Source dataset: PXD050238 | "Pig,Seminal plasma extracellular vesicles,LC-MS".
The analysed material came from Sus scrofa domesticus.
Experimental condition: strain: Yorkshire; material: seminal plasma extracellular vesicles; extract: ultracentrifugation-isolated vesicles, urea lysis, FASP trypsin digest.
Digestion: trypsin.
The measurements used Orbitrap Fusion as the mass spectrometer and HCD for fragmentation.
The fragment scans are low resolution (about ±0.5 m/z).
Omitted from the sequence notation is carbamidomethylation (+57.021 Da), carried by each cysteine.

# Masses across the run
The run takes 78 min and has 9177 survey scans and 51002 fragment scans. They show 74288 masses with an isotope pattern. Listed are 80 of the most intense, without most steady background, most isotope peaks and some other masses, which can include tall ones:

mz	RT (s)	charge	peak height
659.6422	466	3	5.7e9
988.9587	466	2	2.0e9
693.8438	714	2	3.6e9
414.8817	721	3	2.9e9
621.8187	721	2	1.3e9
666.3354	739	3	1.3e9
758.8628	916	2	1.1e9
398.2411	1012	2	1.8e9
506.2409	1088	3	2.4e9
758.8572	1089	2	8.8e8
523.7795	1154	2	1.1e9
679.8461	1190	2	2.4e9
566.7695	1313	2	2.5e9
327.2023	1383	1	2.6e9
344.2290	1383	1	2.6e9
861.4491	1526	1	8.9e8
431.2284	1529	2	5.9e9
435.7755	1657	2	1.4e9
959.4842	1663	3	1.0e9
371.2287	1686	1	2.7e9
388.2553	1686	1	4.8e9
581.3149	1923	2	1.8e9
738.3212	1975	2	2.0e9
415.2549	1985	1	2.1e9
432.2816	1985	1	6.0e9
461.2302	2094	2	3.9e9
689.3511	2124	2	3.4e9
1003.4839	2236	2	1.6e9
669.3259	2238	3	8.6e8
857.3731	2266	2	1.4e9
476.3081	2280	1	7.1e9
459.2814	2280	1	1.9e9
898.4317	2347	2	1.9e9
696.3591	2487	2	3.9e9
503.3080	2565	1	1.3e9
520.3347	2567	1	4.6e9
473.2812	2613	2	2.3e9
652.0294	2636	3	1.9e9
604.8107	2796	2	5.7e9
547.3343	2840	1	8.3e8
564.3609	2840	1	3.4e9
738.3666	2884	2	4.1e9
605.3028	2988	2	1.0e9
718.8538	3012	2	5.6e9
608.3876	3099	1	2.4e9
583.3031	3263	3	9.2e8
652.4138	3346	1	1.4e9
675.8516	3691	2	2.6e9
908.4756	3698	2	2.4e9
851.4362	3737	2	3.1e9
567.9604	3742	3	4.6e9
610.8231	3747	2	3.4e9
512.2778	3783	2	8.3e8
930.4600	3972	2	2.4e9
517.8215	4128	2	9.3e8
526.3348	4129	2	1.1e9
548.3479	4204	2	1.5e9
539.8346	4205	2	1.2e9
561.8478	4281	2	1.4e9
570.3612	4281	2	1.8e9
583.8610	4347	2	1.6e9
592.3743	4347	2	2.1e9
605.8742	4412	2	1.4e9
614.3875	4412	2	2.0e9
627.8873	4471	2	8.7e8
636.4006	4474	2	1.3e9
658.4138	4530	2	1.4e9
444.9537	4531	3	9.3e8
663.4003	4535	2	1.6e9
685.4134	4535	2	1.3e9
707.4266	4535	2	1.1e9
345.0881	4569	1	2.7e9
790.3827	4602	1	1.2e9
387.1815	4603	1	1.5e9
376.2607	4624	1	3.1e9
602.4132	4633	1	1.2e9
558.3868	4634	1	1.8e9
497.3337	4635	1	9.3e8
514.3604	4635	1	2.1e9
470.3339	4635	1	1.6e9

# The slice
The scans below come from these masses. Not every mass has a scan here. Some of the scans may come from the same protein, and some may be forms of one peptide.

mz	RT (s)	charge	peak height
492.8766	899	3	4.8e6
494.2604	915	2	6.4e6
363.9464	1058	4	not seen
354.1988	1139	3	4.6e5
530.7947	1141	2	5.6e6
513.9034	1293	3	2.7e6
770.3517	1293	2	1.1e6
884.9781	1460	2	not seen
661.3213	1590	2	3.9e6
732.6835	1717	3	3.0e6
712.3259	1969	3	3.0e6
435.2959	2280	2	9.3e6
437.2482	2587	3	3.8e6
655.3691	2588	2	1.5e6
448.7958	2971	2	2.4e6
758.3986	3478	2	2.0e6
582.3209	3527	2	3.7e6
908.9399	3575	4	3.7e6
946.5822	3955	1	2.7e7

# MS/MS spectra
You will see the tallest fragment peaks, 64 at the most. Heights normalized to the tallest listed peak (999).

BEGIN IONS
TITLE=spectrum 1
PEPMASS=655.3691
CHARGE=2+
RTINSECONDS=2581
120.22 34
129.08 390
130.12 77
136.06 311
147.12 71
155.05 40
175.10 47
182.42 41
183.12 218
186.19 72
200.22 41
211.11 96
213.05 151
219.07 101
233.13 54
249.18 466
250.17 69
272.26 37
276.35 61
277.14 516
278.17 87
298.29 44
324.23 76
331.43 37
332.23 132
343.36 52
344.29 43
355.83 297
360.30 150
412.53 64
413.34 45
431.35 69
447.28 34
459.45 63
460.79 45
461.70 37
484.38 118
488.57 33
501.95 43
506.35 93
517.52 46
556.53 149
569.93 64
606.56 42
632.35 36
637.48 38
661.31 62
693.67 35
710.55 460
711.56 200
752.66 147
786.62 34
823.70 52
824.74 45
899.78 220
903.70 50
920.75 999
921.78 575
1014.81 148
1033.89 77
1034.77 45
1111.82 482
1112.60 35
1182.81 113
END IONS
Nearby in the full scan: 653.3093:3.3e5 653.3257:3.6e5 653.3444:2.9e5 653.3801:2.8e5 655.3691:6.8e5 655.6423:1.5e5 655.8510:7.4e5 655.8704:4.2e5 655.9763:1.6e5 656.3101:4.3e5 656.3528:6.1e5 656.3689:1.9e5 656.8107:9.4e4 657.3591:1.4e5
Peak annotations:
920.75: y8
921.78: y8 M+1
277.14: b2
249.18: a2
710.55: y6
136.06: immonium Y
355.83: y6++
711.56: y6 M+1
484.38: y4
1033.89: y9
412.53: y7++
459.45: a4
276.35: y2
823.70: y7
903.70: y8-NH3
175.10: y1
517.52: y9++
Candidate: IYIPLPEAHTR, almost certain

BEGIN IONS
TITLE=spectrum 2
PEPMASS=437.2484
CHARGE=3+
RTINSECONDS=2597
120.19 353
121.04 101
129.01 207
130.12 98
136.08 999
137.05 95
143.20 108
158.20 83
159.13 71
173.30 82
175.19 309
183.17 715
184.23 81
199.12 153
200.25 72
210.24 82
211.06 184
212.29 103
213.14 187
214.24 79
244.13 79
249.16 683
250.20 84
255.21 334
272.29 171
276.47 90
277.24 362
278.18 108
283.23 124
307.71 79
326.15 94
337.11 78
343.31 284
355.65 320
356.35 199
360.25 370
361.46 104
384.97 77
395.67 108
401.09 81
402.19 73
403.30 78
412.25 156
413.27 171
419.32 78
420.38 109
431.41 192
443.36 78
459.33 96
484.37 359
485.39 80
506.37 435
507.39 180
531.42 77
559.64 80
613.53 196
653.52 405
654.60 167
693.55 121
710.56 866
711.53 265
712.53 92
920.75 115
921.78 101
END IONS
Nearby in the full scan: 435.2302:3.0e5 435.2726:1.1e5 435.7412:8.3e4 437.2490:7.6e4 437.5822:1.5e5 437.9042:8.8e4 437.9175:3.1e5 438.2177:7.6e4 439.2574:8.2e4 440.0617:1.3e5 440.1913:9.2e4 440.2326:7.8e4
Same neutral mass as scan 1, in a different charge state and at about the same time. Shared peaks include that scan's b2, y1, y4, y6, y6++ and y7++.
Peak annotations:
136.08: immonium Y
710.56: y6
249.16: a2
277.24: b2
484.37: y4
355.65: y6++
175.19: y1
711.53: y6 M+1
613.53: y5
431.41: precursor-H2O+++
413.27: y3
412.25: y7++
459.33: a4
158.20: y1-NH3
485.39: y4 M+1
403.30: y7-H2O++
Candidate: IYIPLPEAHTR, almost certain

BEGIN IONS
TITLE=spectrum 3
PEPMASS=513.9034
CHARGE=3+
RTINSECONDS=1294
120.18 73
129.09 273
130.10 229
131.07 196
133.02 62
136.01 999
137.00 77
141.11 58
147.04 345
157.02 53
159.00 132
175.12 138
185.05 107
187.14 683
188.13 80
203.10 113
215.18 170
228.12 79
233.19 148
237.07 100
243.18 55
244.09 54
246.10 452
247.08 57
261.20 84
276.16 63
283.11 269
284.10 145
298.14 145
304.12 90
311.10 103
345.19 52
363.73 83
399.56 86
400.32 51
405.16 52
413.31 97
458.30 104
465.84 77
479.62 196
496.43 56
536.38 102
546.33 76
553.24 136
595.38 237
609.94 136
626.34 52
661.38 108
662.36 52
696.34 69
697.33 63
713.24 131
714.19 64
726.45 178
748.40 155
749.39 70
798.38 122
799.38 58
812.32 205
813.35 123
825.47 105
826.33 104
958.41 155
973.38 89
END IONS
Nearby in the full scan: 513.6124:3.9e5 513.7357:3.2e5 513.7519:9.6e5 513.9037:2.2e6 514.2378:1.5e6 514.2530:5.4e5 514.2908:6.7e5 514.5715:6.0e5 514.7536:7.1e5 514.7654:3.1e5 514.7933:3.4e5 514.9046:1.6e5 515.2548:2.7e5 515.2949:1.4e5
Peak annotations:
136.01: immonium Y
246.10: y2
147.04: y1
129.09: y1-H2O
479.62: y8++
958.41: y8
609.94: y10++
159.00: b2
798.38: y7
661.38: y6
536.38: y9++
304.12: b3-H2O
399.56: y7++
228.12: y2-H2O
546.33: y5
799.38: y7 M+1
662.36: y6 M+1
Candidate: GTYFICHDQGN(deam)VK, highly likely / GTYFICHDQ(deam)GNVK, less likely

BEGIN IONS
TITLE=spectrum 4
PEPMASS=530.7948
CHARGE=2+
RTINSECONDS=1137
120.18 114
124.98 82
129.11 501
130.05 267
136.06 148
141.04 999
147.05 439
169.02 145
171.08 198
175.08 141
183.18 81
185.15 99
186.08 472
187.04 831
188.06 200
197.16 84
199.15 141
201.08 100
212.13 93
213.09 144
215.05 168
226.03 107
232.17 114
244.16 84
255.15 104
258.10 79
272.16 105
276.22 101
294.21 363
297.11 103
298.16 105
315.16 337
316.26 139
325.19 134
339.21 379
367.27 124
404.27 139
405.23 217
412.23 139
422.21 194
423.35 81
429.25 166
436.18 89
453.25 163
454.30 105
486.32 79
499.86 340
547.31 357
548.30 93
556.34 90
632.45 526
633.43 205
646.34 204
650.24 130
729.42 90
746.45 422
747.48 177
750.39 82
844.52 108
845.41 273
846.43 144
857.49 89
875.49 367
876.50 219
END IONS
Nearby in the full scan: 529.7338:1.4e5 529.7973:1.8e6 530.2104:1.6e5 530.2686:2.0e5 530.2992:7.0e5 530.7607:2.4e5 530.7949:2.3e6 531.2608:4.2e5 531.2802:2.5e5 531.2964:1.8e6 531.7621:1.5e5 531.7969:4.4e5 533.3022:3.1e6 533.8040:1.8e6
Peak annotations:
129.11: y1-H2O
147.05: y1
746.45: y7
315.16: b2
747.48: y7 M+1
412.23: b3
404.27: y3
325.19: y6++
298.16: b2-NH3
297.11: b2-H2O
276.22: y2
857.49: y8-NH3
258.10: y2-H2O
Candidate: WKPTSGKEK, almost certain

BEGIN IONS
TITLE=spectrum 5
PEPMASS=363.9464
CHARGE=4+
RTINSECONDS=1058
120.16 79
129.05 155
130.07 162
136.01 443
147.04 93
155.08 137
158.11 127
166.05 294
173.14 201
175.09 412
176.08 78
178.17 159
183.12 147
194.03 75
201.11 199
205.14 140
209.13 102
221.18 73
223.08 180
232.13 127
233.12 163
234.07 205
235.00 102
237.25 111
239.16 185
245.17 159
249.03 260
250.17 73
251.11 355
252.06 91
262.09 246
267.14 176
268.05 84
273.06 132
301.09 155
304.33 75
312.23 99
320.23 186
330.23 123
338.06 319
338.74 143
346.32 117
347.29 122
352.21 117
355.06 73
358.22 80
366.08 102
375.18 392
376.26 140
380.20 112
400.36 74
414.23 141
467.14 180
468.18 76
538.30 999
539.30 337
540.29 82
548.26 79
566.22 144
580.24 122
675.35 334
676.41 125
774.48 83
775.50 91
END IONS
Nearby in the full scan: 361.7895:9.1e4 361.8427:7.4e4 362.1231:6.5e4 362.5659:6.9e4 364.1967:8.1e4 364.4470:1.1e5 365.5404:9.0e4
Peak annotations:
538.30: y4
136.01: immonium Y
175.09: y1
375.18: y3
539.30: y4 M+1
675.35: y5
338.06: y5++
262.09: y2
376.26: y3 M+1
158.11: y1-NH3
676.41: y5 M+1
774.48: y6
358.22: y3-NH3
Candidate: VLHEAEVHYISR, almost certain

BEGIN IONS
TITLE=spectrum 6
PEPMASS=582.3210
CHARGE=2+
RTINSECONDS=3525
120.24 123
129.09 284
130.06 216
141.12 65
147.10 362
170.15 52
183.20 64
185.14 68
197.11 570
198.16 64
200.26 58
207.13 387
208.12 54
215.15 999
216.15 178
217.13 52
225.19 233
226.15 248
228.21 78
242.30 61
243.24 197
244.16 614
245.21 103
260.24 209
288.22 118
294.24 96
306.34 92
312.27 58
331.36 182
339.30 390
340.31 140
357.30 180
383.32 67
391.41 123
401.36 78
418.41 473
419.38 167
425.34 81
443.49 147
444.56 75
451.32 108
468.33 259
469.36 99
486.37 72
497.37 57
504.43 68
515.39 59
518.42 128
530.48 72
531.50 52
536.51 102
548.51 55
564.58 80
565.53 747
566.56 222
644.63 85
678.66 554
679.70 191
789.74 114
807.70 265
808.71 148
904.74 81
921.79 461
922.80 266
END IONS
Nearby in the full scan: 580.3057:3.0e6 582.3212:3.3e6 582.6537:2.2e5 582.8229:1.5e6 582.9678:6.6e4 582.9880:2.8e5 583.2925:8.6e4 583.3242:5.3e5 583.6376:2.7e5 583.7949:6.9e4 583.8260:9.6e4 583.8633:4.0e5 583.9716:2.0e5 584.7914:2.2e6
Peak annotations:
215.15: a2
565.53: y5
678.66: y6
418.41: y4
921.79: y8
339.30: b3-H2O
147.10: y1
129.09: y1-H2O
922.80: y8 M+1
807.70: y7
468.33: b4-H2O
225.19: b2-H2O
566.56: y5 M+1
260.24: y2
243.24: b2
679.70: y6 M+1
331.36: y3
357.30: b3
419.38: y4 M+1
808.71: y7 M+1
120.24: immonium F
904.74: b8 or y8-NH3
401.36: y4-NH3
486.37: b4
242.30: y2-H2O
548.51: y5-NH3
Candidate: ELNELFSAIK, almost certain

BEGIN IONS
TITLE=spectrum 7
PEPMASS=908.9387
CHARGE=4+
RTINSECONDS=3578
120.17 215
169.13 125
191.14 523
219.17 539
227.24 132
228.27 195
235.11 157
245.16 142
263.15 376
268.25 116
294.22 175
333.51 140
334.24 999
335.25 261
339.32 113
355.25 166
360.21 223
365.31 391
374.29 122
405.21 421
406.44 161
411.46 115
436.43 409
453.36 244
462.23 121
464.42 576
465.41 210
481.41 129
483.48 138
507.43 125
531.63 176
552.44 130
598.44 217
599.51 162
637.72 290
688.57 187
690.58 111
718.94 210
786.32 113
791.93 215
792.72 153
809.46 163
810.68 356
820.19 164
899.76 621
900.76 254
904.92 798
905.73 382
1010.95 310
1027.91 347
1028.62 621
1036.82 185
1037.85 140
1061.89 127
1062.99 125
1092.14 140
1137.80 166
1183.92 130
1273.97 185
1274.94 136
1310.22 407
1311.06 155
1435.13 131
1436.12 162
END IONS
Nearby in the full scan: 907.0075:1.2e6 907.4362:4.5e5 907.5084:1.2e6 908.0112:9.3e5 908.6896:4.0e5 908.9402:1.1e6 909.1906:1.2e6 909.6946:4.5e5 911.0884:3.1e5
Peak annotations:
334.24: b3
899.76: y8
219.17: b2
191.14: a2
1027.91: y28+++
1010.95: y18++
900.76: y8 M+1
453.36: a4
120.17: immonium F
688.57: y6
1137.80: y10
552.44: b5
481.41: b4
462.23: y4
Candidate: AFDFAPPVAVPEQKDPDPEFPTVTHPNPEEGEK with an M+1 precursor, less likely / AFDFAPPVAVPEQKDPDPEFPTVTHPN(deam)PEEGEK, less likely

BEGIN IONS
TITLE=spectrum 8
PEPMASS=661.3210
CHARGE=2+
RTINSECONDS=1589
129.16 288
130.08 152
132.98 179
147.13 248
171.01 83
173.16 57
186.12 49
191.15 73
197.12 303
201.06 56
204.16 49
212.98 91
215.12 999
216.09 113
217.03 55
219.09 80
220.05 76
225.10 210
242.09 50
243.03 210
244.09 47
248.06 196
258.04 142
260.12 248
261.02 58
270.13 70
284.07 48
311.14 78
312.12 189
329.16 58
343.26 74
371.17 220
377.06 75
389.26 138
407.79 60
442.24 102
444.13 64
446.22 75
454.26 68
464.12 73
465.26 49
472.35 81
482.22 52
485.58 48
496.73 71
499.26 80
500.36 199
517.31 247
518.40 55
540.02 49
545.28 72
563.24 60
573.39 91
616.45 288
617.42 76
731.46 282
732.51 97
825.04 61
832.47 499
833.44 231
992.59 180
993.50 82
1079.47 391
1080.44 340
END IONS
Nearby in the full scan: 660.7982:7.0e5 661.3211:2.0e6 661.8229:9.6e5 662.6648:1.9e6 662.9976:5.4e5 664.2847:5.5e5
Peak annotations:
215.12: a2
832.47: y7
1079.47: y9
1080.44: y9 M+1
129.16: y1-H2O
616.45: y5
731.46: y6
260.12: y2
147.13: y1
517.31: y4
833.44: y7 M+1
371.17: y3-H2O
243.03: b2
225.10: b2-H2O
500.36: y4-NH3
312.12: b3-H2O
992.59: y8
389.26: y3
732.51: y6 M+1
573.39: b5-H2O
993.50: y8 M+1
472.35: b4-H2O
499.26: y4-H2O
617.42: y5 M+1
496.73: y8++
563.24: a5
518.40: y4 M+1
Candidate: ELSCTDVQELK, almost certain

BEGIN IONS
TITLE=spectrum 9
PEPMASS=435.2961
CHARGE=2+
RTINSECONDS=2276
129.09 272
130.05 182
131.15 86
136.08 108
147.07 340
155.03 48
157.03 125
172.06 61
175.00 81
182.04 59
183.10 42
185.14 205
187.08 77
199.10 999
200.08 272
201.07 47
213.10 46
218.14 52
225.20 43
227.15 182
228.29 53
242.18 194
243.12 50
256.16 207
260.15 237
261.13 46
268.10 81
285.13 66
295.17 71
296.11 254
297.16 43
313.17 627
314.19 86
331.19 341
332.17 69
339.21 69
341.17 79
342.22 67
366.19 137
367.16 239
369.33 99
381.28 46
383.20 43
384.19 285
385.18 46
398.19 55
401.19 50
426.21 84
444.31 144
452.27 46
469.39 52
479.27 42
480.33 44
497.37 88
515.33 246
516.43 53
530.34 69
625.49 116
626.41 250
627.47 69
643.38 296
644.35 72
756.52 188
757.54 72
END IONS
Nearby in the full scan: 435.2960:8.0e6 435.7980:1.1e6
Peak annotations:
199.10: a2
313.17: y3-H2O
331.19: y3
147.07: y1
643.38: y6
129.09: y1-H2O
626.41: y6-NH3
515.33: y5
260.15: y2
242.18: y2-H2O
756.52: y7
227.15: b2
444.31: y4
497.37: y5-H2O
426.21: b4
757.54: y7 M+1
644.35: y6 M+1
627.47: y6-NH3 M+1
516.43: y5 M+1
Candidate: ILQAIALK, almost certain

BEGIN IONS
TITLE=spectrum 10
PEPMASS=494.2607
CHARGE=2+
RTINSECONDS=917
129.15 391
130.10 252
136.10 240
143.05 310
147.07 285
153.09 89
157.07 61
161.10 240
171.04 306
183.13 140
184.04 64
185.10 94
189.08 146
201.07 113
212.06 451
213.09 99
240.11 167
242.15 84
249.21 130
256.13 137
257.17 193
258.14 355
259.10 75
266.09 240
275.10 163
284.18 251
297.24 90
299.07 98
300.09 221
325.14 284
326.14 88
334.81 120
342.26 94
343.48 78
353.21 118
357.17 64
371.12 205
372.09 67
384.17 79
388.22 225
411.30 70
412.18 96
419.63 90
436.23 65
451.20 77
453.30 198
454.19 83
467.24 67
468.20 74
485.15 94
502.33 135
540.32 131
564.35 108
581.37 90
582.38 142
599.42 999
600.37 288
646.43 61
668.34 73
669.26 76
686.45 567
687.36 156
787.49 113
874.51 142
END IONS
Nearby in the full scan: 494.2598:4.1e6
Peak annotations:
599.42: y5
686.45: y6
129.15: y1-H2O
258.14: y2-NH3
147.07: y1
284.18: b3-H2O
388.22: y3
371.12: b4-H2O or y3-NH3
257.17: y2-H2O
275.10: y2
687.36: y6 M+1
582.38: y5-NH3 or b6-H2O
874.51: y8
183.13: b2-H2O
502.33: y4
201.07: b2
787.49: y7
669.26: y6-NH3
468.20: b5-H2O
668.34: y6-H2O
Candidate: (ac)-ASTSPNLQK, almost certain

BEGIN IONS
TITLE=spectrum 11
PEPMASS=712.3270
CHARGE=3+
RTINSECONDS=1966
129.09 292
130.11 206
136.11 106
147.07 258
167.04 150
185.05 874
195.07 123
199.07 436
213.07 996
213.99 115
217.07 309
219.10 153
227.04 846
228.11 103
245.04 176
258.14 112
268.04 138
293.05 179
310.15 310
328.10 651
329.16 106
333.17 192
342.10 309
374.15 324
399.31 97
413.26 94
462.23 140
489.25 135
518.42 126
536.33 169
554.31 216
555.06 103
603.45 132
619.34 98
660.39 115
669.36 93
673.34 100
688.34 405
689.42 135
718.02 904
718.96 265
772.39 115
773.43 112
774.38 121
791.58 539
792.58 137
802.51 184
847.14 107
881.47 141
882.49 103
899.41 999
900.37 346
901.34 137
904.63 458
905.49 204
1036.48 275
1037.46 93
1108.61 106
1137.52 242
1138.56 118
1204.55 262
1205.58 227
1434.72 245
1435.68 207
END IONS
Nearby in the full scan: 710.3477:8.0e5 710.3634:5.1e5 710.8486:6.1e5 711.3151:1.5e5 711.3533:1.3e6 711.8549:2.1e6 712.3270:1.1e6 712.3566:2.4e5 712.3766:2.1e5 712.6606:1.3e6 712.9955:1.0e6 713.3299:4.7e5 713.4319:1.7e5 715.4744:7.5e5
Peak annotations:
899.41: y8 or b8
213.07: b2
718.02: y13++
185.05: a2
328.10: b3
791.58: y14++
904.63: y16++
688.34: y6
310.15: b3-H2O
129.09: y1-H2O
1036.48: y9
147.07: y1
1434.72: y13
1137.52: y10
554.31: b5
1435.68: y13 M+1
333.17: y3
802.51: y7
881.47: b8-H2O or y8-H2O
462.23: y4
689.42: y6 M+1
603.45: y16+++
195.07: b2-H2O
1138.56: y10 M+1
660.39: y12-H2O++
258.14: y2-H2O
847.14: y15-H2O++
673.34: a6
669.36: y12++
1037.46: y9 M+1
Candidate: DPDPEFPTVTHPNPEEGEK, almost certain

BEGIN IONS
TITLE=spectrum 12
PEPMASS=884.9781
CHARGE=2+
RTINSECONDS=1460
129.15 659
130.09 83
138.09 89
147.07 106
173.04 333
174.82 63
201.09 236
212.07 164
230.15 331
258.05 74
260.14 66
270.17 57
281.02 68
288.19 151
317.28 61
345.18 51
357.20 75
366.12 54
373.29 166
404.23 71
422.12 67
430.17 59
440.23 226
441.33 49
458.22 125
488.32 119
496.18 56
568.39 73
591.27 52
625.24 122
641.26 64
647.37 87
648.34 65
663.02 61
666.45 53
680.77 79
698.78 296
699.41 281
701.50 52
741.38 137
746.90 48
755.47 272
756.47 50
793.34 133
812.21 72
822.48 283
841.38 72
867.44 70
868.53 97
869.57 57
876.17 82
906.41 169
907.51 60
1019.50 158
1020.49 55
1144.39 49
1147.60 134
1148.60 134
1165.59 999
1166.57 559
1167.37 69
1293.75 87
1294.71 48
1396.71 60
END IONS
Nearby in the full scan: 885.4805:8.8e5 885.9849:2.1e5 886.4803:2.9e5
Peak annotations:
1165.59: y10
129.15: y1-H2O
1166.57: y10 M+1
173.04: a2
698.78: b13++
755.47: b14++
201.09: b2
373.29: y3
288.19: b3
741.38: y13++
1147.60: y10-H2O
458.22: b5-H2O
625.24: y5
488.32: y4
147.07: y1
868.53: y7
1293.75: y11
647.37: y11++
876.17: precursor-H2O++
357.20: b4-H2O
841.38: y15++
1396.71: b13
869.57: y7 M+1
270.17: b3-H2O
701.50: b7
1294.71: y11 M+1
Candidate: SLSSTKPTVNEHDLLK, almost certain

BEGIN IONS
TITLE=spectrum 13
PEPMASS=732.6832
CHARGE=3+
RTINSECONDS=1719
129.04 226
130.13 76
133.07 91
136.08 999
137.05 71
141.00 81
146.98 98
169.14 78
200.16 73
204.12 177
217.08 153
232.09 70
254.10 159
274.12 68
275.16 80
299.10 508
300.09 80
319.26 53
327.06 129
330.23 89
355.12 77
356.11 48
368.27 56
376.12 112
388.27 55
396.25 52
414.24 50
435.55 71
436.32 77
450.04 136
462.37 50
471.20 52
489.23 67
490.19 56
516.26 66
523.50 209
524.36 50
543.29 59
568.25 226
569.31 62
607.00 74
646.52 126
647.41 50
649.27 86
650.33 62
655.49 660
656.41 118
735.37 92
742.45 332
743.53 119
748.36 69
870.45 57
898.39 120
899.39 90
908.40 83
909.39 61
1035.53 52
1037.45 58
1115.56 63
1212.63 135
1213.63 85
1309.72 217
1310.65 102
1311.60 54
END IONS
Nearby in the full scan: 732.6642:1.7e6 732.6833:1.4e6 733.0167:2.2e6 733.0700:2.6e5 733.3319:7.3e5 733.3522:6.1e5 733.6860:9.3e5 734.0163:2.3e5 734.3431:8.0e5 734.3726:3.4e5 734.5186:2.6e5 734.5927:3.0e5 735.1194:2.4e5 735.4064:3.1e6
Peak annotations:
136.08: immonium Y
655.49: y12++
299.10: a2
742.45: y6
129.04: y1-H2O
1309.72: y12
1212.63: y11
327.06: b2
646.52: y12-H2O++
743.53: y6 M+1
1310.65: y12 M+1
146.98: y1
1213.63: y11 M+1
275.16: y2
607.00: y11++
516.26: y4
1115.56: y10
543.29: b4
388.27: y3
396.25: b3-H2O
414.24: b3
Candidate: YYSELCAPPGNSDPEQLKK, almost certain

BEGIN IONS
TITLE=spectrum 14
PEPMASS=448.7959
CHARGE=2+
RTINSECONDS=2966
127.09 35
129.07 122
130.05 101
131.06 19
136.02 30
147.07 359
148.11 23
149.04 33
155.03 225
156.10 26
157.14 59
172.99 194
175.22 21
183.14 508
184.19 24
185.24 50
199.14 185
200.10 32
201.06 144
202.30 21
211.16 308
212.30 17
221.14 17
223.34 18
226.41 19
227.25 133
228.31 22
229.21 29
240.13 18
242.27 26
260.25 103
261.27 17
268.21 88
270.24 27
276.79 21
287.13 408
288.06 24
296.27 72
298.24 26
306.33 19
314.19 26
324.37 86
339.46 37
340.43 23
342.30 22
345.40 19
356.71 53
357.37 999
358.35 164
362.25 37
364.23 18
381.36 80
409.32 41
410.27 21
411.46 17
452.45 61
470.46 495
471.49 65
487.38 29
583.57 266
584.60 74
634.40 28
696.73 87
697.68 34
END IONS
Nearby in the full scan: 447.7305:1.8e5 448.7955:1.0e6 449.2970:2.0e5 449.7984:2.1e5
Peak annotations:
357.37: y3
183.14: b2-H2O
470.46: y4
147.07: y1
583.57: y5
358.35: y3 M+1
201.06: b2
129.07: y1-H2O
260.25: y2
696.73: y6
584.60: y5 M+1
296.27: b3-H2O
471.49: y4 M+1
409.32: b4-H2O
697.68: y6 M+1
314.19: b3
242.27: y2-H2O
Candidate: EAIILPIK, almost certain

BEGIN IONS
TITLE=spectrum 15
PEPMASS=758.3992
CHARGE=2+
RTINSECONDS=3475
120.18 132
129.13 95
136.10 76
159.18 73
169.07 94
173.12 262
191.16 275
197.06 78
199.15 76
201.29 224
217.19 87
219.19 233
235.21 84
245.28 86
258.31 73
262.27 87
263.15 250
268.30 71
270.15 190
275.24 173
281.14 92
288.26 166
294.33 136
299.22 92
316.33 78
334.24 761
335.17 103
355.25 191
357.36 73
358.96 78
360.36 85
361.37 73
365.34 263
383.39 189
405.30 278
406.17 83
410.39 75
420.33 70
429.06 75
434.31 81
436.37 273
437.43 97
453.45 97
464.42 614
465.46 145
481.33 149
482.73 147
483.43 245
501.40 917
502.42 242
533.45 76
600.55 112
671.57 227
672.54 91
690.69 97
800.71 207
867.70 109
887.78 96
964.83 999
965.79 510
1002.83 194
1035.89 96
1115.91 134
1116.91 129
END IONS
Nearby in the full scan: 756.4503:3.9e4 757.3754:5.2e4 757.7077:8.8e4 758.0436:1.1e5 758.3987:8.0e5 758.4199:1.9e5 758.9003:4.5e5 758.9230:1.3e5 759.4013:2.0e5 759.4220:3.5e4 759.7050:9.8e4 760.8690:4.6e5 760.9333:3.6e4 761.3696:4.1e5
Peak annotations:
964.83: y9
501.40: y4
334.24: b3
965.79: y9 M+1
191.16: a2
502.42: y4 M+1
219.19: b2
671.57: y6
201.29: b2-H2O
275.24: y2
481.33: b4
120.18: immonium F
600.55: y5
867.70: y8
672.54: y6 M+1
434.31: y8++
316.33: b3-H2O
258.31: y2-NH3
Candidate: AFDFAPPVAVPEQK, almost certain

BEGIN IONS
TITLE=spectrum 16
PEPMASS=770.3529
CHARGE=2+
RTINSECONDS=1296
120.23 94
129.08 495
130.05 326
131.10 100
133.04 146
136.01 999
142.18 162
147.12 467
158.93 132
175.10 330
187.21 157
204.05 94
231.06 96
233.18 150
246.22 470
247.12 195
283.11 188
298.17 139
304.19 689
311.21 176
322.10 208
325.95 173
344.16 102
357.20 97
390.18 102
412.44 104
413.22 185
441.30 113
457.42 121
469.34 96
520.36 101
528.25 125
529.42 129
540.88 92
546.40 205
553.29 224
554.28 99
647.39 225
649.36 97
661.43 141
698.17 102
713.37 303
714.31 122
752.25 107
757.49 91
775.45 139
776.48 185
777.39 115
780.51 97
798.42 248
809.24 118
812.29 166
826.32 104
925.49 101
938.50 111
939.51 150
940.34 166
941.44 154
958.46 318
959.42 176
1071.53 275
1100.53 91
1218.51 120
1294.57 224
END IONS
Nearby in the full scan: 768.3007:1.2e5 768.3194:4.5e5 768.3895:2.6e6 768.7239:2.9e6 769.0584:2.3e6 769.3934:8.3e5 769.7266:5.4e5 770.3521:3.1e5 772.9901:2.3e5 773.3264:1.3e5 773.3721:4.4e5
The same neutral mass as scan 3, in a different charge state and at about the same time. The peaks in common include scan 3's y1, y2, y5, y6, y7 and y8.
Peak annotations:
136.01: immonium Y
304.19: b3-H2O
129.08: y1-H2O
246.22: y2
147.12: y1
958.46: y8
1071.53: y9
798.42: y7
1294.57: b11
322.10: b3
546.40: y5
959.42: y8 M+1
661.43: y6
1218.51: y10
441.30: a4
469.34: b4
120.23: immonium F
Candidate: GTYFICHDQGN(deam)VK, almost certain

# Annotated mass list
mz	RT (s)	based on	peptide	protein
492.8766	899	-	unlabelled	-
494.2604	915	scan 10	(ac)-ASTSPNLQK	VPS4B
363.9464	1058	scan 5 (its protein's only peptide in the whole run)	VLHEAEVHYISR	Transmembrane serine protease 12 (A0A8D0IGR7) (rests on one peptide)
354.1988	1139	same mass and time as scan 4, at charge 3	WKPTSGKEK	High mobility group protein B3 (A0A8D0JVZ1)
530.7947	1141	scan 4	WKPTSGKEK	High mobility group protein B3 (A0A8D0JVZ1)
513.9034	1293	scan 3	GTYFICHDQGN(deam)VK (site uncertain)	PGM2
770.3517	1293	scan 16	GTYFICHDQGN(deam)VK	PGM2
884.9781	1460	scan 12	SLSSTKPTVNEHDLLK	VPS4B
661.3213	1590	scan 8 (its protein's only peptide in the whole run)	ELSCTDVQELK	TBC1D24 (rests on one peptide)
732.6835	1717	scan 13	YYSELCAPPGNSDPEQLKK	PGM2
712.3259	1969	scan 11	DPDPEFPTVTHPNPEEGEK	PGM2
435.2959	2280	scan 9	ILQAIALK	PGM2
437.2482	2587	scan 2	IYIPLPEAHTR	VPS4B
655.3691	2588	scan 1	IYIPLPEAHTR	VPS4B
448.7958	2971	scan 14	EAIILPIK	VPS4B
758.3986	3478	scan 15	AFDFAPPVAVPEQK	PGM2
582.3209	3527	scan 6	ELNELFSAIK	PGM2
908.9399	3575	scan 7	AFDFAPPVAVPEQKDPDPEFPTVTHPNPEEGEK with an M+1 precursor (only a guess)	PGM2, if the peptide is right
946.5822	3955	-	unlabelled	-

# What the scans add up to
- Scans 1, 2, 10, 12 and 14: 4 peptides of vesicle-fusing ATPase (VPS4B, A0A287BA12). These scans cover residues 2-10, 148-155, 296-306 and 417-432 of its 444 residues.
- Scans 3, 6, 9, 11, 13, 15 and 16: 6 peptides of Phosphoglucomutase 2 (PGM2, A0A4X1V2W4). These scans cover residues 281-313, 395-402, 491-503 and 580-608 of its 624 residues. Scan 7 may belong here too.